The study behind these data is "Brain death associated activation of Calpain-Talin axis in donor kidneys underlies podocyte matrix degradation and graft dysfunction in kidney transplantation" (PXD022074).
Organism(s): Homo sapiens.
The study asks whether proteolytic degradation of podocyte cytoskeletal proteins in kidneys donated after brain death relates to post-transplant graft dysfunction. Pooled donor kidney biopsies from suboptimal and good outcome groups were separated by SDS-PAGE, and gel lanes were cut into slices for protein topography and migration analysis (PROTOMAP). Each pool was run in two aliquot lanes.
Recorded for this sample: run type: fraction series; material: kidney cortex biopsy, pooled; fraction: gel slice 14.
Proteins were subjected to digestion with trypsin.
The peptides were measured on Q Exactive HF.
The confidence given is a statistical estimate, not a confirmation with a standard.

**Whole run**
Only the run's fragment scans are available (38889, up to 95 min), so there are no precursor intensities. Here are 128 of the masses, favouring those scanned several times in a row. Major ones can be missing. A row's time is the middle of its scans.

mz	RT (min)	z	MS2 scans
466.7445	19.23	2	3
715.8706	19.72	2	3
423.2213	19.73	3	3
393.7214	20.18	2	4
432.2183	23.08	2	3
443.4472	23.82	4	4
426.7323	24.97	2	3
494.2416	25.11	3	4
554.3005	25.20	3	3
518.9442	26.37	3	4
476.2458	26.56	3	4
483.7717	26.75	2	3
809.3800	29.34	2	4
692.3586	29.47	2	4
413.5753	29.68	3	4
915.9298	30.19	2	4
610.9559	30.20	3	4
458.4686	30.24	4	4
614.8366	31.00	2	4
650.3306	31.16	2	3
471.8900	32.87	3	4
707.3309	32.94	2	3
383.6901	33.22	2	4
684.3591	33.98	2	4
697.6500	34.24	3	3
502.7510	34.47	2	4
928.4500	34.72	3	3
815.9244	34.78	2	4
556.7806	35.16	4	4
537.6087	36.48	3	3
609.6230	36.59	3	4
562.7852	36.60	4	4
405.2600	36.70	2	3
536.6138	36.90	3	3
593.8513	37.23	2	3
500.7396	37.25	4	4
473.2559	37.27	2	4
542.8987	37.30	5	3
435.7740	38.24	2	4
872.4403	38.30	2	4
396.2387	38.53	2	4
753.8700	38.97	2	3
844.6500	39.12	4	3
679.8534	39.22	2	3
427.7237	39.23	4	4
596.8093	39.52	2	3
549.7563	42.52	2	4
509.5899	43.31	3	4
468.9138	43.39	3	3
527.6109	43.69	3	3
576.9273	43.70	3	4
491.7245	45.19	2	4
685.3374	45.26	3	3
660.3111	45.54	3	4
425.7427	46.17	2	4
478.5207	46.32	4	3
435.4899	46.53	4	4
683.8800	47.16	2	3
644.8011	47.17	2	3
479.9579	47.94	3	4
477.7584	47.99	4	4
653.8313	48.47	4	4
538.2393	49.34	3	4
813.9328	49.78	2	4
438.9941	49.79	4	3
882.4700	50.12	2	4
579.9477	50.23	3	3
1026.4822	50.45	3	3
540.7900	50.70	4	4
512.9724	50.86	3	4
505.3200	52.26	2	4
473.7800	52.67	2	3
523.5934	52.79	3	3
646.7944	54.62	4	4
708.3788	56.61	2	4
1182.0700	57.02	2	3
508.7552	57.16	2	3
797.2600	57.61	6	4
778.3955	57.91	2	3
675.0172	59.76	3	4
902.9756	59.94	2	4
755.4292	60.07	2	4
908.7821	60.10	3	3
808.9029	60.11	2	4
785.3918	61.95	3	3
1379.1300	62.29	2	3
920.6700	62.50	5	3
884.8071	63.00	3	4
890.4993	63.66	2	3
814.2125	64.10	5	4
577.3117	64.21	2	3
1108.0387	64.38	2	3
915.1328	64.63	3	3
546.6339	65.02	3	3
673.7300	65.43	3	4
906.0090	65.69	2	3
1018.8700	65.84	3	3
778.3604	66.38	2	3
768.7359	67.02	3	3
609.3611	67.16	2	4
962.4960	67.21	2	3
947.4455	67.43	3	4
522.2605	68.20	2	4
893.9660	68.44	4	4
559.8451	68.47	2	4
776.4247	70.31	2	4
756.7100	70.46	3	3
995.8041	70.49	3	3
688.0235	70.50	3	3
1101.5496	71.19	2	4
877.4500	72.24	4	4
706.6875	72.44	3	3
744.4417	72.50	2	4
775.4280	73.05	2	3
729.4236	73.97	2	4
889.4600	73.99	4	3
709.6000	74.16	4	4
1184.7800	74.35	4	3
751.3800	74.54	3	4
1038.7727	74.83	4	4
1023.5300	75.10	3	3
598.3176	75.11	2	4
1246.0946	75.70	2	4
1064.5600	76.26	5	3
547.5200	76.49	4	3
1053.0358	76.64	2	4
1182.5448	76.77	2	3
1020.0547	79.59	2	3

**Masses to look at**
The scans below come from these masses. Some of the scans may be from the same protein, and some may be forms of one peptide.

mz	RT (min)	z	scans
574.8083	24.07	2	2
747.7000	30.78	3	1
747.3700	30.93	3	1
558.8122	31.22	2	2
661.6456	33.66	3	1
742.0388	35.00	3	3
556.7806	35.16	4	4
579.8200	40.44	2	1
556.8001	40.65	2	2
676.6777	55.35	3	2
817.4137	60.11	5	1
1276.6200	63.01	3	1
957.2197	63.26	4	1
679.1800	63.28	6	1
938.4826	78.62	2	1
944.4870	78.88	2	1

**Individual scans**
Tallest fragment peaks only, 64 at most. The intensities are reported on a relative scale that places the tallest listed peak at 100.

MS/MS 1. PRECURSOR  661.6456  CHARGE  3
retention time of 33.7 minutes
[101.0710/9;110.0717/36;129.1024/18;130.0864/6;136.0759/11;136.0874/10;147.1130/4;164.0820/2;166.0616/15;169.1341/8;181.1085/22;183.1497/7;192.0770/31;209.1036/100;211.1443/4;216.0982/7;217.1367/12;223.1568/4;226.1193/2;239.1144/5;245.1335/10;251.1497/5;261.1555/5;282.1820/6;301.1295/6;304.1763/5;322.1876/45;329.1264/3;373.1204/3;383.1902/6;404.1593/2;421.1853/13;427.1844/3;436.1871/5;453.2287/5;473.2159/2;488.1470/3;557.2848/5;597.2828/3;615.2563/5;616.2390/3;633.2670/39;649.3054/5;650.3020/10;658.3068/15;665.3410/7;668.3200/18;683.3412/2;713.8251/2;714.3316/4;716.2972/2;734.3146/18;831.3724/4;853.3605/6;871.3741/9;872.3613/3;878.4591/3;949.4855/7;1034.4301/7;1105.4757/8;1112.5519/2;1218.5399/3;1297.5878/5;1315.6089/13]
Candidate: AHLMSQPLAYHTPDC(cam)NK 99%
Source protein: Betaine--homocysteine S-methyltransferase 1 (BHMT, Q93088)
Labelled peaks:
| m/z | ion |
|---|---|
| 147.1130 | y_1 |
| 261.1555 | y_2 |
| 421.1853 | y_3 |
| 633.2670 | y_5 |
| 734.3146 | y_6 |
| 871.3741 | y_7 |
| 436.1871 | y_7^2 |
| 1034.4301 | y_8 |
| 1105.4757 | y_9 |
| 1315.6089 | y_11 |
| 658.3068 | y_11^2 |
| 831.3724 | y_14^2 |
| 209.1036 | b_2 |
| 322.1876 | b_3 |
| 453.2287 | b_4 |
| 668.3200 | b_6 |
| 383.1902 | b_7^2 |
| 878.4591 | b_8 |
| 949.4855 | b_9 |
| 1112.5519 | b_10 |
| 129.1024 | y_1-H2O |
| 130.0864 | y_1-NH3 |
| 404.1593 | y_3-NH3 |
| 615.2563 | y_5-H2O |
| 616.2390 | y_5-NH3 |
| 716.2972 | y_6-H2O |
| 853.3605 | y_7-H2O |
| 427.1844 | y_7-H2O^2 |
| 1297.5878 | y_11-H2O |
| 649.3054 | y_11-H2O^2 |
| 713.8251 | y_12-NH3^2 |
| 304.1763 | b_3-H2O |
| 650.3020 | b_6-H2O |
| 181.1085 | a_2 |
| 183.1497 | PL-CO internal |
| 211.1443 | PL internal |
| 216.0982 | SQ internal |
| 217.1367 | LM-CO internal |
| 223.1568 | HL-CO internal |
| 226.1193 | QP internal |
| 239.1144 | HT internal |
| 245.1335 | LM internal |
| 251.1497 | HL internal |
| 282.1820 | PLA internal |
| 301.1295 | YH internal |
| 373.1204 | PDC(cam) internal |
| 473.2159 | AYHT internal |
| 101.0710 | immonium Q |
| 110.0717 | immonium H |
| 136.0759 | immonium Y |

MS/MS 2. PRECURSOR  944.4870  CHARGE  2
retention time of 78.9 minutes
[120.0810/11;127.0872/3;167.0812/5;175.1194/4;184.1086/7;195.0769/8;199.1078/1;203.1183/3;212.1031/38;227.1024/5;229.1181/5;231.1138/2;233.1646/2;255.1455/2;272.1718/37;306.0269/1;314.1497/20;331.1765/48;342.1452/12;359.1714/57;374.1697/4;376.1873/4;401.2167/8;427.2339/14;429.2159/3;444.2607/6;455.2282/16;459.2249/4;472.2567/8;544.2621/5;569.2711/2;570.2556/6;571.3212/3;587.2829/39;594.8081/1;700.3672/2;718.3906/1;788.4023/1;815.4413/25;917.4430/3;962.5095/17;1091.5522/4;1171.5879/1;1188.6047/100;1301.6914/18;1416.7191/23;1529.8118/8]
Candidate: (+26)-QGFIDLPEFPFGLEPR 85%
Source protein: Betaine--homocysteine S-methyltransferase 1 (BHMT, Q93088)
Labelled peaks:
| m/z | ion |
|---|---|
| 175.1194 | y_1 |
| 272.1718 | y_2 |
| 401.2167 | y_3 |
| 571.3212 | y_5 |
| 718.3906 | y_6 |
| 815.4413 | y_7 |
| 962.5095 | y_8 |
| 1091.5522 | y_9 |
| 1188.6047 | y_10 |
| 594.8081 | y_10^2 |
| 1301.6914 | y_11 |
| 1416.7191 | y_12 |
| 1529.8118 | y_13 |
| 212.1031 | b_2 |
| 359.1714 | b_3 |
| 472.2567 | b_4 |
| 587.2829 | b_5 |
| 700.3672 | b_6 |
| 255.1455 | y_2-NH3 |
| 1171.5879 | y_10-NH3 |
| 195.0769 | b_2-NH3 |
| 342.1452 | b_3-NH3 |
| 455.2282 | b_4-NH3 |
| 569.2711 | b_5-H2O |
| 570.2556 | b_5-NH3 |
| 127.0872 | a_1 |
| 184.1086 | a_2 |
| 331.1765 | a_3 |
| 444.2607 | a_4 |
| 199.1078 | PE-CO internal |
| 227.1024 | PE internal |
| 229.1181 | ID internal |
| 374.1697 | PEF internal |
| 376.1873 | FID internal |
| 120.0810 | immonium F |

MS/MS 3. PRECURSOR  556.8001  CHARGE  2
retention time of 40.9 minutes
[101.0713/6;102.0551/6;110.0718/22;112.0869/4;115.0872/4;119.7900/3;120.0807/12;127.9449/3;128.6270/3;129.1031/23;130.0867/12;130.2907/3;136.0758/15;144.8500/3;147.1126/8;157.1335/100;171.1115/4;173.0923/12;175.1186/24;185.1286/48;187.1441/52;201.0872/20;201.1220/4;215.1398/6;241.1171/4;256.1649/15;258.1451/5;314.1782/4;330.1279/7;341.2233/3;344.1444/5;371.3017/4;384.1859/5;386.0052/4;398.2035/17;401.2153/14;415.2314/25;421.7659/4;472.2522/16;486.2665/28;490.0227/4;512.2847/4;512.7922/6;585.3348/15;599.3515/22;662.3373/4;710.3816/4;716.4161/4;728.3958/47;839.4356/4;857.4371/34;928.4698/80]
Candidate: AIAEE(me)LAPER 50%; AIAEELAPE(me)R 35%
The site of the modification is ambiguous.
Source protein: Betaine--homocysteine S-methyltransferase 1 (BHMT, Q93088) (or a close relative)
Labelled peaks under the best match:
| m/z | ion |
|---|---|
| 175.1186 | y_1 |
| 401.2153 | y_3 |
| 472.2522 | y_4 |
| 585.3348 | y_5 |
| 728.3958 | y_6 |
| 857.4371 | y_7 |
| 928.4698 | y_8 |
| 185.1286 | b_2 |
| 256.1649 | b_3 |
| 384.1859 | y_3-NH3 |
| 710.3816 | y_6-H2O |
| 839.4356 | y_7-H2O |
| 512.2847 | y_9-H2O^2 |
| 157.1335 | a_2 |
| 173.0923 | AE-CO internal |
| 201.0872 | AE internal |
| 344.1444 | AEE(me) internal |
| 102.0551 | immonium E |
| 112.0869 | immonium R-NH3 |

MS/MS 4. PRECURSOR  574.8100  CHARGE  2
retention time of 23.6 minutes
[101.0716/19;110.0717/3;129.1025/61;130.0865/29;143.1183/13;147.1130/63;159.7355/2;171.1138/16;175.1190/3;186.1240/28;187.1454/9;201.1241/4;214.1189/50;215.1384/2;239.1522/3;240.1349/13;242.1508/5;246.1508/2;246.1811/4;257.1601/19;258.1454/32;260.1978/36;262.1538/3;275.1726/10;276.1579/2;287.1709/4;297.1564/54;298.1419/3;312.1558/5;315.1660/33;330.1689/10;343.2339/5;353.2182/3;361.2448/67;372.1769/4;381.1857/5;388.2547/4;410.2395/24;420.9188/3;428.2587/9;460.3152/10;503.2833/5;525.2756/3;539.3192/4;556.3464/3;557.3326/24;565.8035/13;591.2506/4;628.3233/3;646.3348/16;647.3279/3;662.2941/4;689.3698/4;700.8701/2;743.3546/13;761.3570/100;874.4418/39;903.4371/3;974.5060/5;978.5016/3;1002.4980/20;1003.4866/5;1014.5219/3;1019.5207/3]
Candidate: VATRW(diox)DIQK 85%
Source protein: Betaine--homocysteine S-methyltransferase 1 (BHMT, Q93088) (or a close relative)
Labelled peaks:
| m/z | ion |
|---|---|
| 147.1130 | y_1 |
| 275.1726 | y_2 |
| 388.2547 | y_3 |
| 503.2833 | y_4 |
| 978.5016 | y_7 |
| 525.2756 | y_8^2 |
| 171.1138 | b_2 |
| 428.2587 | b_4 |
| 646.3348 | b_5 |
| 761.3570 | b_6 |
| 381.1857 | b_6^2 |
| 874.4418 | b_7 |
| 1002.4980 | b_8 |
| 129.1025 | y_1-H2O |
| 130.0865 | y_1-NH3 |
| 257.1601 | y_2-H2O |
| 258.1454 | y_2-NH3 |
| 628.3233 | b_5-H2O |
| 743.3546 | b_6-H2O |
| 372.1769 | b_6-H2O^2 |
| 143.1183 | a_2 |
| 974.5060 | a_8 |
| 565.8035 | precursor-H2O^2 |
| 242.1508 | IQ internal |
| 591.2506 | TRW(diox)D internal |
| 101.0716 | immonium Q |

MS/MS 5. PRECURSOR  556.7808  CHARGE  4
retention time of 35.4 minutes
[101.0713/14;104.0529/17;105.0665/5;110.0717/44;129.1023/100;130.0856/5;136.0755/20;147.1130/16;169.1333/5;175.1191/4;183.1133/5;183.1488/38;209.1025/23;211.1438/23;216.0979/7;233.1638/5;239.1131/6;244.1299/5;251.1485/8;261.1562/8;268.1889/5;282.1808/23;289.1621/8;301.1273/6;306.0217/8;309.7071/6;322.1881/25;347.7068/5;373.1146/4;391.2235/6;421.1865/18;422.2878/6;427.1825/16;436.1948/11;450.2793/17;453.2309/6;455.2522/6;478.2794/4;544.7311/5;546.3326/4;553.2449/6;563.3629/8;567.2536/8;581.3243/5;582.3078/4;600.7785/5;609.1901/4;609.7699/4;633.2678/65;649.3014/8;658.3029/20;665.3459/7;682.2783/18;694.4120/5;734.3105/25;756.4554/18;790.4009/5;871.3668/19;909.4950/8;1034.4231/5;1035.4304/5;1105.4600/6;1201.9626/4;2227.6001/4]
Relative to scan 1, the neutral mass is about 241.18 Da heavier. The peaks in common include that scan's y_3, y_5, y_6, y_7, y_7^2, y_8, y_9 and y_11^2. Shifted by that mass: that scan's b_2 to 450.2793 (b_4 here), b_3 to 563.3629 (b_5 here), b_4 to 694.4120 (b_6 here), b_6 to 909.4950 (b_8 here).
Candidate: LKAHLMSQPLAYHTPDC(cam)NK 99%
Source protein: Betaine--homocysteine S-methyltransferase 1 (BHMT, Q93088)
Labelled peaks:
| m/z | ion |
|---|---|
| 147.1130 | y_1 |
| 261.1562 | y_2 |
| 421.1865 | y_3 |
| 633.2678 | y_5 |
| 734.3105 | y_6 |
| 871.3668 | y_7 |
| 436.1948 | y_7^2 |
| 1034.4231 | y_8 |
| 1105.4600 | y_9 |
| 553.2449 | y_9^2 |
| 658.3029 | y_11^2 |
| 450.2793 | b_4 |
| 563.3629 | b_5 |
| 694.4120 | b_6 |
| 347.7068 | b_6^2 |
| 391.2235 | b_7^2 |
| 909.4950 | b_8 |
| 455.2522 | b_8^2 |
| 129.1023 | y_1-H2O |
| 130.0856 | y_1-NH3 |
| 244.1299 | y_2-NH3 |
| 427.1825 | y_7-H2O^2 |
| 544.7311 | y_9-NH3^2 |
| 600.7785 | y_10-H2O^2 |
| 649.3014 | y_11-H2O^2 |
| 546.3326 | b_5-NH3 |
| 422.2878 | a_4 |
| 183.1488 | PL-CO internal |
| 209.1025 | AH internal |
| 211.1438 | PL internal |
| 216.0979 | SQ internal |
| 239.1131 | HT internal |
| 251.1485 | HL internal |
| 282.1808 | PLA internal |
| 301.1273 | YH internal |
| 322.1881 | AHL internal |
| 373.1146 | PDC(cam) internal |
| 453.2309 | AHLM internal |
| 101.0713 | immonium Q |
| 104.0529 | immonium M |
| 110.0717 | immonium H |
| 136.0755 | immonium Y |
| 1035.4304 | y_8 13C |

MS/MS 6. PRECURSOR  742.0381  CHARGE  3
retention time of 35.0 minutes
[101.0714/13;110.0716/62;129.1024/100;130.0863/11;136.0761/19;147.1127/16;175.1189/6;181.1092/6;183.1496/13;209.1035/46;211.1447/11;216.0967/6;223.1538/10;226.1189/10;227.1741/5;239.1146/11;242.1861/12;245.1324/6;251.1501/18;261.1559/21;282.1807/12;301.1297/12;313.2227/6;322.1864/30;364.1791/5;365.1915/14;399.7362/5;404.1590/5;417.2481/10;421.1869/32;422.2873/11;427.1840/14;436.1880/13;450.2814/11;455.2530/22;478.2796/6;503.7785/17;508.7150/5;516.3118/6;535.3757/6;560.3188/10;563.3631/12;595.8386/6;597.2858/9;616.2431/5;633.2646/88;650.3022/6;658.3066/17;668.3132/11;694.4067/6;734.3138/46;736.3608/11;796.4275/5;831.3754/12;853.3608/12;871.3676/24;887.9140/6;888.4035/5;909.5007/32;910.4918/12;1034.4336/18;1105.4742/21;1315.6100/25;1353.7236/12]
Same neutral mass as scan 5, at another charge and at about the same time. Shared peaks include that scan's y_3, y_5, y_6, y_7, y_7^2, y_8, y_9 and y_11^2.
Candidate: LKAHLMSQPLAYHTPDC(cam)NK 99%
Source protein: Betaine--homocysteine S-methyltransferase 1 (BHMT, Q93088)
Labelled peaks:
| m/z | ion |
|---|---|
| 147.1127 | y_1 |
| 261.1559 | y_2 |
| 421.1869 | y_3 |
| 633.2646 | y_5 |
| 734.3138 | y_6 |
| 871.3676 | y_7 |
| 436.1880 | y_7^2 |
| 1034.4336 | y_8 |
| 1105.4742 | y_9 |
| 1315.6100 | y_11 |
| 658.3066 | y_11^2 |
| 831.3754 | y_14^2 |
| 887.9140 | y_15^2 |
| 242.1861 | b_2 |
| 313.2227 | b_3 |
| 450.2814 | b_4 |
| 563.3631 | b_5 |
| 694.4067 | b_6 |
| 909.5007 | b_8 |
| 455.2530 | b_8^2 |
| 503.7785 | b_9^2 |
| 560.3188 | b_10^2 |
| 595.8386 | b_11^2 |
| 1353.7236 | b_12 |
| 796.4275 | b_14^2 |
| 129.1024 | y_1-H2O |
| 130.0863 | y_1-NH3 |
| 404.1590 | y_3-NH3 |
| 616.2431 | y_5-NH3 |
| 853.3608 | y_7-H2O |
| 427.1840 | y_7-H2O^2 |
| 508.7150 | y_8-H2O^2 |
| 422.2873 | a_4 |
| 736.3608 | precursor-NH3^3 |
| 181.1092 | AH-CO internal |
| 183.1496 | PL-CO internal |
| 209.1035 | AH internal |
| 211.1447 | PL internal |
| 216.0967 | SQ internal |
| 223.1538 | HL-CO internal |
| 226.1189 | QP internal |
| 239.1146 | HT internal |
| 245.1324 | LM internal |
| 251.1501 | HL internal |
| 282.1807 | PLA internal |
| 301.1297 | YH internal |
| 322.1864 | AHL internal |
| 101.0714 | immonium Q |
| 110.0716 | immonium H |
| 136.0761 | immonium Y |

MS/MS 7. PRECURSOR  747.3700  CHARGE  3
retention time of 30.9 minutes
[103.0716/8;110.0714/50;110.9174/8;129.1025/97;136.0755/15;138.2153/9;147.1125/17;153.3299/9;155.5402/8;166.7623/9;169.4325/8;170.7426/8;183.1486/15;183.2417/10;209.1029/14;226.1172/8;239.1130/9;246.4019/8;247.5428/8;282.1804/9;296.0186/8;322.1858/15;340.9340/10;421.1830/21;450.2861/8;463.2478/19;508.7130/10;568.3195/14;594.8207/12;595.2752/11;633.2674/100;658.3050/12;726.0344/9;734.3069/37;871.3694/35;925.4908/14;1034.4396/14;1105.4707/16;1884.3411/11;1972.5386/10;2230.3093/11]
Against scan 5, this peptide measures about 15.99 Da heavier. The peaks in common include scan 5's y_1, y_3, y_5, y_6, y_7, y_8, y_9 and y_11^2. Shifted by that mass, divided by the ion's charge: that scan's b_8 to 925.4908, b_8^2 to 463.2478.
Candidate: LKAHLM(ox)SQPLAYHTPDC(cam)NK 99%
Source protein: Betaine--homocysteine S-methyltransferase 1 (BHMT, Q93088)
Labelled peaks:
| m/z | ion |
|---|---|
| 147.1125 | y_1 |
| 421.1830 | y_3 |
| 633.2674 | y_5 |
| 734.3069 | y_6 |
| 871.3694 | y_7 |
| 1034.4396 | y_8 |
| 1105.4707 | y_9 |
| 658.3050 | y_11^2 |
| 450.2861 | b_4 |
| 925.4908 | b_8 |
| 463.2478 | b_8^2 |
| 568.3195 | b_10^2 |
| 129.1025 | y_1-H2O |
| 508.7130 | y_8-H2O^2 |
| 594.8207 | b_11-H2O^2 |
| 726.0344 | precursor-CH4SO^3 |
| 209.1029 | AH internal |
| 226.1172 | QP internal |
| 239.1130 | HT internal |
| 282.1804 | PLA internal |
| 322.1858 | AHL internal |
| 110.0714 | immonium H |
| 136.0755 | immonium Y |

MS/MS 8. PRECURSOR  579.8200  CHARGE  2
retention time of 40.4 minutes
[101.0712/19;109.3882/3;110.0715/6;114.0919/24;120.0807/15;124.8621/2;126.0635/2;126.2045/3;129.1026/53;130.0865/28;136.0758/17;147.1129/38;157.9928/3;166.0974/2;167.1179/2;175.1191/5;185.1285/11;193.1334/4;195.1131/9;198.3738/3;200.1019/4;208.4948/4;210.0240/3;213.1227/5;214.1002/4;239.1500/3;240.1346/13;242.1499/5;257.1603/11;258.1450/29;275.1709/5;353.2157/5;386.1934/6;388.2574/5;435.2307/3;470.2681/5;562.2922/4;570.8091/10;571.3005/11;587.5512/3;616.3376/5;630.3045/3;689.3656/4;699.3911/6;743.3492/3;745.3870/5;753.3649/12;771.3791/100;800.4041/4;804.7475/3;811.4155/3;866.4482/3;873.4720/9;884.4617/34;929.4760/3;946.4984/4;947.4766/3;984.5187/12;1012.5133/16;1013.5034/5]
Compared with scan 4, the neutral mass is about 10.02 Da heavier. Shared peaks include scan 4's y_1, y_2 and y_3. Shifted by that mass, divided by the ion's charge: that scan's b_6 to 771.3791, b_6^2 to 386.1934, b_7 to 884.4617, b_8 to 1012.5133.
Candidate: (ac)-VATRWDIQK 85%
Source protein: Betaine--homocysteine S-methyltransferase 1 (BHMT, Q93088) (or a close relative)
Labelled peaks:
| m/z | ion |
|---|---|
| 147.1129 | y_1 |
| 275.1709 | y_2 |
| 388.2574 | y_3 |
| 689.3656 | y_5 |
| 946.4984 | y_7 |
| 213.1227 | b_2 |
| 470.2681 | b_4 |
| 771.3791 | b_6 |
| 386.1934 | b_6^2 |
| 884.4617 | b_7 |
| 1012.5133 | b_8 |
| 129.1026 | y_1-H2O |
| 130.0865 | y_1-NH3 |
| 257.1603 | y_2-H2O |
| 258.1450 | y_2-NH3 |
| 929.4760 | y_7-NH3 |
| 195.1131 | b_2-H2O |
| 753.3649 | b_6-H2O |
| 866.4482 | b_7-H2O |
| 114.0919 | a_1 |
| 185.1285 | a_2 |
| 984.5187 | a_8 |
| 570.8091 | precursor-H2O^2 |
| 571.3005 | precursor-NH3^2 |
| 242.1499 | IQ internal |
| 101.0712 | immonium Q |

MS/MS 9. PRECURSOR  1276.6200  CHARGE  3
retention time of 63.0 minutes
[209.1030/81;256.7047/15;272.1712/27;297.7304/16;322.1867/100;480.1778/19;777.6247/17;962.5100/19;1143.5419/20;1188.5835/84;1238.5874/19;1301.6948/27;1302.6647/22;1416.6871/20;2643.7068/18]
Candidate: AHLMSQPLAYHTPDC(cam)NKQGFIDLPEFPFGLEPR via the M+2 peak 45%; AHLMSQ(deam)PLAYHTPDC(cam)NKQGFIDLPEFPFGLEPR via the M+1 peak 5%
The extra dalton could be deamidation or an isotope peak.
Source protein: Betaine--homocysteine S-methyltransferase 1 (BHMT, Q93088), if the peptide is right
Labelled peaks under the best match:
| m/z | ion |
|---|---|
| 272.1712 | y_2 |
| 962.5100 | y_8 |
| 1301.6948 | y_11 |
| 1238.5874 | y_21^2 |
| 209.1030 | b_2 |
| 322.1867 | b_3 |

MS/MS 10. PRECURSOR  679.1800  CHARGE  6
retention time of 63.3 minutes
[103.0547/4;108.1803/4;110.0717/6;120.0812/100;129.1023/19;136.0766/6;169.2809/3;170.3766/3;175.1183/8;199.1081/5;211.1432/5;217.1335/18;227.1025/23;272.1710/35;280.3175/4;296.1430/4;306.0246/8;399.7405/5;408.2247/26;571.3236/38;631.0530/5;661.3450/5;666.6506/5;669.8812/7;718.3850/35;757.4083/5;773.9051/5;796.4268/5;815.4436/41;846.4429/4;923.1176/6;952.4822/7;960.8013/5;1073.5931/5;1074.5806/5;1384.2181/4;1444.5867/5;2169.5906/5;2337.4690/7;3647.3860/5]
Candidate: LKAHLMSQPLAYHTPDC(cam)NKQGFIDLPEFPFGLEPR via the M+3 peak 50%; LKAHLMSQPLAYHTPDC(cam)N(deam)KQGFIDLPEFPFGLEPR via the M+2 peak 10%
The extra dalton could be deamidation or an isotope peak.
Source protein: Betaine--homocysteine S-methyltransferase 1 (BHMT, Q93088), if the peptide is right
Labelled peaks under the best match:
| m/z | ion |
|---|---|
| 175.1183 | y_1 |
| 272.1710 | y_2 |
| 571.3236 | y_5 |
| 718.3850 | y_6 |
| 815.4436 | y_7 |
| 408.2247 | y_7^2 |
| 796.4268 | b_14^2 |
| 217.1335 | b_4-NH3^2 |
| 199.1081 | TP internal |
| 211.1432 | PL internal |
| 227.1025 | PE internal |
| 110.0717 | immonium H |
| 120.0812 | immonium F |
| 136.0766 | immonium Y |

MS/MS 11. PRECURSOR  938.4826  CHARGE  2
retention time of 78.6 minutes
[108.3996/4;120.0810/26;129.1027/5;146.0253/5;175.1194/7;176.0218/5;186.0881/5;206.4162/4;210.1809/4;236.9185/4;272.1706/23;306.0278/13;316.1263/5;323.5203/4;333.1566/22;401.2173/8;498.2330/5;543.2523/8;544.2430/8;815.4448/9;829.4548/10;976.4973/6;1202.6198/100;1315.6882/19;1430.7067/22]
Against scan 2, the neutral mass is about 12.01 Da lighter. Shared peaks include scan 2's y_1, y_2, y_3 and y_7.
Candidate: QGFIDLPE(me)FPFGLEPR 75%; QGFIDLPEFPFGLE(me)PR 5%
The site of the modification is ambiguous.
Source protein: Betaine--homocysteine S-methyltransferase 1 (BHMT, Q93088), if the peptide is right
Labelled peaks under the best match:
| m/z | ion |
|---|---|
| 175.1194 | y_1 |
| 272.1706 | y_2 |
| 401.2173 | y_3 |
| 815.4448 | y_7 |
| 1202.6198 | y_10 |
| 1315.6882 | y_11 |
| 186.0881 | b_2 |
| 333.1566 | b_3 |
| 316.1263 | b_3-NH3 |
| 543.2523 | b_5-H2O |
| 544.2430 | b_5-NH3 |
| 120.0810 | immonium F |

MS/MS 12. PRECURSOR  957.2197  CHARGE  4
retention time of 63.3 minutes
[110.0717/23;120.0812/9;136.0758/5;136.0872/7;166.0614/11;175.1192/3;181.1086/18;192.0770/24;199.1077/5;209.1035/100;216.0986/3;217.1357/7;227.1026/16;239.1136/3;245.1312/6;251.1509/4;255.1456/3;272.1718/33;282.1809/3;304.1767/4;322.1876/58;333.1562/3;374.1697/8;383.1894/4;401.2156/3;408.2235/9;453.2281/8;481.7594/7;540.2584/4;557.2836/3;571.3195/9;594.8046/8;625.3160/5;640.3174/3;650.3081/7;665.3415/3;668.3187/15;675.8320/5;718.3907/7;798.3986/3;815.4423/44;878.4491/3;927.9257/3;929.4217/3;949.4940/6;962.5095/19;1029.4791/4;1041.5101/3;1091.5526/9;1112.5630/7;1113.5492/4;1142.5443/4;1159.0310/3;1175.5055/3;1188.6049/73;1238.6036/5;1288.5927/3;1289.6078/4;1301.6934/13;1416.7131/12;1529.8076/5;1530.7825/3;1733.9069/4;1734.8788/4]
Compared with scan 1, the neutral mass is about 1842.93 Da heavier. Shared peaks include scan 1's b_2, b_3, b_4, b_6, b_7^2, b_8, b_9 and b_10.
Candidate: AHLMSQPLAYHTPDC(cam)NKQGFIDLPEFPFGLEPR 99%
Source protein: Betaine--homocysteine S-methyltransferase 1 (BHMT, Q93088)
Labelled peaks:
| m/z | ion |
|---|---|
| 175.1192 | y_1 |
| 272.1718 | y_2 |
| 401.2156 | y_3 |
| 571.3195 | y_5 |
| 718.3907 | y_6 |
| 815.4423 | y_7 |
| 408.2235 | y_7^2 |
| 962.5095 | y_8 |
| 481.7594 | y_8^2 |
| 1091.5526 | y_9 |
| 1188.6049 | y_10 |
| 594.8046 | y_10^2 |
| 1301.6934 | y_11 |
| 1416.7131 | y_12 |
| 1529.8076 | y_13 |
| 1733.9069 | y_15 |
| 1238.6036 | y_21^2 |
| 209.1035 | b_2 |
| 322.1876 | b_3 |
| 453.2281 | b_4 |
| 540.2584 | b_5 |
| 668.3187 | b_6 |
| 383.1894 | b_7^2 |
| 878.4491 | b_8 |
| 949.4940 | b_9 |
| 1112.5630 | b_10 |
| 625.3160 | b_11^2 |
| 675.8320 | b_12^2 |
| 1142.5443 | b_30^3 |
| 255.1456 | y_2-NH3 |
| 304.1767 | b_3-H2O |
| 650.3081 | b_6-H2O |
| 181.1086 | a_2 |
| 199.1077 | TP internal |
| 216.0986 | SQ internal |
| 217.1357 | LM-CO internal |
| 227.1026 | PE internal |
| 239.1136 | HT internal |
| 245.1312 | LM internal |
| 251.1509 | HL internal |
| 282.1809 | PLA internal |
| 333.1562 | QGF internal |
| 374.1697 | PEF internal |
| 110.0717 | immonium H |
| 120.0812 | immonium F |
| 136.0758 | immonium Y |

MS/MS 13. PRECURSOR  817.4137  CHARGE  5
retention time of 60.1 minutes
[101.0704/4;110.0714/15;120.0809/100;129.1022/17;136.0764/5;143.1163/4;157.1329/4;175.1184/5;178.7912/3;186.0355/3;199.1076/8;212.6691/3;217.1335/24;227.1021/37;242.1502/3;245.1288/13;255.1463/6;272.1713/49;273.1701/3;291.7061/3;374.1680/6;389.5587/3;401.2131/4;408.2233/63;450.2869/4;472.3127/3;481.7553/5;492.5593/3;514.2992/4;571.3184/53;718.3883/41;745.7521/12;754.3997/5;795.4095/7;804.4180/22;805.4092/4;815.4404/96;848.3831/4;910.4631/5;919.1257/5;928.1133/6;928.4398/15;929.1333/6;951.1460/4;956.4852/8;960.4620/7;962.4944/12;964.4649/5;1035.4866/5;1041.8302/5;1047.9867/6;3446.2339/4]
Relative to scan 12, this peptide measures about 257.18 Da heavier. Recurring here: that scan's y_2, y_3, y_5, y_6, y_7, y_7^2, y_8 and y_8^2. Shifted by that mass, divided by the ion's charge: scan 12's b_12^2 to 804.4180 (b_14^2 here).
Candidate: LKAHLM(ox)SQPLAYHTPDC(cam)NKQGFIDLPEFPFGLEPR 90%
Source protein: Betaine--homocysteine S-methyltransferase 1 (BHMT, Q93088)
Labelled peaks:
| m/z | ion |
|---|---|
| 175.1184 | y_1 |
| 272.1713 | y_2 |
| 401.2131 | y_3 |
| 514.2992 | y_4 |
| 571.3184 | y_5 |
| 718.3883 | y_6 |
| 815.4404 | y_7 |
| 408.2233 | y_7^2 |
| 962.4944 | y_8 |
| 481.7553 | y_8^2 |
| 450.2869 | b_4 |
| 804.4180 | b_14^2 |
| 910.4631 | b_16^2 |
| 928.1133 | b_24^3 |
| 255.1463 | y_2-NH3 |
| 217.1335 | b_4-NH3^2 |
| 795.4095 | b_14-H2O^2 |
| 199.1076 | TP internal |
| 227.1021 | PE internal |
| 245.1288 | FP internal |
| 374.1680 | PEF internal |
| 101.0704 | immonium Q |
| 110.0714 | immonium H |
| 120.0809 | immonium F |
| 136.0764 | immonium Y |
| 928.4398 | b_24^3 13C |

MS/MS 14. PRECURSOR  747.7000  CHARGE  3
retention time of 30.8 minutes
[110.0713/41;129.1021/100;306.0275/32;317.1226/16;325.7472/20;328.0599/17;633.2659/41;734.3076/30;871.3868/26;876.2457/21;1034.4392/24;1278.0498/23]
Candidate: LKAHLM(ox)SQPLAYHTPDC(cam)NK via the M+1 peak 45%; LKAHLM(ox)SQ(deam)PLAYHTPDC(cam)NK 10%
The extra dalton could be deamidation or an isotope peak.
Source protein: Betaine--homocysteine S-methyltransferase 1 (BHMT, Q93088), if the peptide is right
Labelled peaks under the best match:
| m/z | ion |
|---|---|
| 633.2659 | y_5 |
| 734.3076 | y_6 |
| 871.3868 | y_7 |
| 1034.4392 | y_8 |
| 129.1021 | y_1-H2O |
| 110.0713 | immonium H |

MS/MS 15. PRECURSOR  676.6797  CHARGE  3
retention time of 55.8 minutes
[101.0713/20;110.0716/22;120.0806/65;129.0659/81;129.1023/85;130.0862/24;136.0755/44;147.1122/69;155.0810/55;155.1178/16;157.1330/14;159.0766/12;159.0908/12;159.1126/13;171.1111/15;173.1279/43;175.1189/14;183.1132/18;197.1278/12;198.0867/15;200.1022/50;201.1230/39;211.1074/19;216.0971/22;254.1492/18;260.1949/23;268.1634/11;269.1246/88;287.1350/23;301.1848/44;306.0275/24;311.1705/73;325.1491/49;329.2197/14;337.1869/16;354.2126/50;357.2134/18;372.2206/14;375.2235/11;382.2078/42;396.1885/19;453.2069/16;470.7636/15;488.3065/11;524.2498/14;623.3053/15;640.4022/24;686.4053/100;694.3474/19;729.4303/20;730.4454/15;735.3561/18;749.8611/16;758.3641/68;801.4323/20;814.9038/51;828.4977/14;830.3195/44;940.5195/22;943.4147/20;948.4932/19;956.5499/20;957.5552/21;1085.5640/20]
Candidate: AGASIIGVNC(cam)HFDPTIS(fo)LK 90%
Source protein: Betaine--homocysteine S-methyltransferase 1 (BHMT, Q93088)
Labelled peaks:
| m/z | ion |
|---|---|
| 147.1122 | y_1 |
| 260.1949 | y_2 |
| 375.2235 | y_3 |
| 488.3065 | y_4 |
| 686.4053 | y_6 |
| 801.4323 | y_7 |
| 948.4932 | y_8 |
| 1085.5640 | y_9 |
| 623.3053 | y_10^2 |
| 758.3641 | y_13^2 |
| 814.9038 | y_14^2 |
| 129.0659 | b_2 |
| 200.1022 | b_3 |
| 287.1350 | b_4 |
| 129.1023 | y_1-H2O |
| 130.0862 | y_1-NH3 |
| 357.2134 | y_3-H2O |
| 749.8611 | y_13-NH3^2 |
| 269.1246 | b_4-H2O |
| 382.2078 | b_5-H2O |
| 101.0713 | a_2 |
| 159.0766 | AS internal |
| 171.1111 | IG internal |
| 173.1279 | SI-CO internal |
| 183.1132 | SI-H2O internal |
| 198.0867 | GAS-H2O internal |
| 201.1230 | SI internal |
| 216.0971 | GAS internal |
| 110.0716 | immonium H |
| 120.0806 | immonium F |

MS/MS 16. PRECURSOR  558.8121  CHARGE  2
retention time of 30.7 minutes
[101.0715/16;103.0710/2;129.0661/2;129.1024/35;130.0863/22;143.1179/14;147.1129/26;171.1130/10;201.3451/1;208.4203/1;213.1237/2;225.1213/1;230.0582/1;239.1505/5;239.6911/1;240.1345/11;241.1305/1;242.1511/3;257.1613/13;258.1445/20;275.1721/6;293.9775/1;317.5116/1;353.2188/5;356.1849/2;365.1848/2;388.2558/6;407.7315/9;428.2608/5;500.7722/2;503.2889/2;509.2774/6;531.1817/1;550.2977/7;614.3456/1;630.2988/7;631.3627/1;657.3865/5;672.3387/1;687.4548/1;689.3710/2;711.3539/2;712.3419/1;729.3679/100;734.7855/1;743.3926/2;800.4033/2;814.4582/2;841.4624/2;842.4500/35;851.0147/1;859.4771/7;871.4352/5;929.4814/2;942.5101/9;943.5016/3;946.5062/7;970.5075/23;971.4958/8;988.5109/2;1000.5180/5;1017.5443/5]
Against scan 4, this peptide measures about 32.00 Da lighter. Recurring here: scan 4's b_2, b_4, y_1, y_2, y_3 and y_4. Shifted by that mass, divided by the ion's charge: that scan's b_5 to 614.3456, b_6 to 729.3679, b_6^2 to 365.1848, b_7 to 842.4500, b_8 to 970.5075.
Candidate: VATRWDIQK 99%
Source protein: Betaine--homocysteine S-methyltransferase 1 (BHMT, Q93088) (or a close relative)
Labelled peaks:
| m/z | ion |
|---|---|
| 147.1129 | y_1 |
| 275.1721 | y_2 |
| 388.2558 | y_3 |
| 503.2889 | y_4 |
| 689.3710 | y_5 |
| 946.5062 | y_7 |
| 1017.5443 | y_8 |
| 509.2774 | y_8^2 |
| 171.1130 | b_2 |
| 428.2608 | b_4 |
| 614.3456 | b_5 |
| 729.3679 | b_6 |
| 365.1848 | b_6^2 |
| 842.4500 | b_7 |
| 970.5075 | b_8 |
| 129.1024 | y_1-H2O |
| 130.0863 | y_1-NH3 |
| 257.1613 | y_2-H2O |
| 258.1445 | y_2-NH3 |
| 672.3387 | y_5-NH3 |
| 929.4814 | y_7-NH3 |
| 1000.5180 | y_8-NH3 |
| 500.7722 | y_8-NH3^2 |
| 711.3539 | b_6-H2O |
| 712.3419 | b_6-NH3 |
| 356.1849 | b_6-H2O^2 |
| 143.1179 | a_2 |
| 814.4582 | a_7 |
| 942.5101 | a_8 |
| 550.2977 | precursor-NH3^2 |
| 242.1511 | IQ internal |
| 101.0715 | immonium Q |

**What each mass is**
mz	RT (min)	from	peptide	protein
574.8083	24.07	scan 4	VATRW(diox)DIQK	BHMT (or a close relative)
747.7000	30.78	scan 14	LKAHLM(ox)SQPLAYHTPDC(cam)NK via the M+1 peak (only a guess)	BHMT, if the peptide is right
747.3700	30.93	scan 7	LKAHLM(ox)SQPLAYHTPDC(cam)NK	BHMT
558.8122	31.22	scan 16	VATRWDIQK	BHMT (or a close relative)
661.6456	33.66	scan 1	AHLMSQPLAYHTPDC(cam)NK	BHMT
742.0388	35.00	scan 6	LKAHLMSQPLAYHTPDC(cam)NK	BHMT
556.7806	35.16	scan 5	LKAHLMSQPLAYHTPDC(cam)NK	BHMT
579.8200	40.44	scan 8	(ac)-VATRWDIQK	BHMT (or a close relative)
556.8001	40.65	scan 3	AIAEE(me)LAPER (site uncertain)	BHMT (or a close relative)
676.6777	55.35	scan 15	AGASIIGVNC(cam)HFDPTIS(fo)LK	BHMT
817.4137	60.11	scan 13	LKAHLM(ox)SQPLAYHTPDC(cam)NKQGFIDLPEFPFGLEPR	BHMT
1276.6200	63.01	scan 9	AHLMSQPLAYHTPDC(cam)NKQGFIDLPEFPFGLEPR via the M+2 peak (only a guess)	BHMT, if the peptide is right
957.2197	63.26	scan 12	AHLMSQPLAYHTPDC(cam)NKQGFIDLPEFPFGLEPR	BHMT
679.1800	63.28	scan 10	LKAHLMSQPLAYHTPDC(cam)NKQGFIDLPEFPFGLEPR via the M+3 peak (only a guess)	BHMT, if the peptide is right
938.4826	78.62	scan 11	QGFIDLPE(me)FPFGLEPR (uncertain)	BHMT, if the peptide is right
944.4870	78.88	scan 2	(+26)-QGFIDLPEFPFGLEPR	BHMT

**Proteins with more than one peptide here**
- Scans 1, 2, 3, 4, 5, 6, 7, 8, 12, 13, 15 and 16: 8 peptides of Betaine--homocysteine S-methyltransferase 1 (BHMT, Q93088). These scans cover residues 208-226, 240-283 and 309-318 of its 406 residues. 2 of the peptides could also come from a close relative. Scans 9, 10, 11 and 14 may belong here too.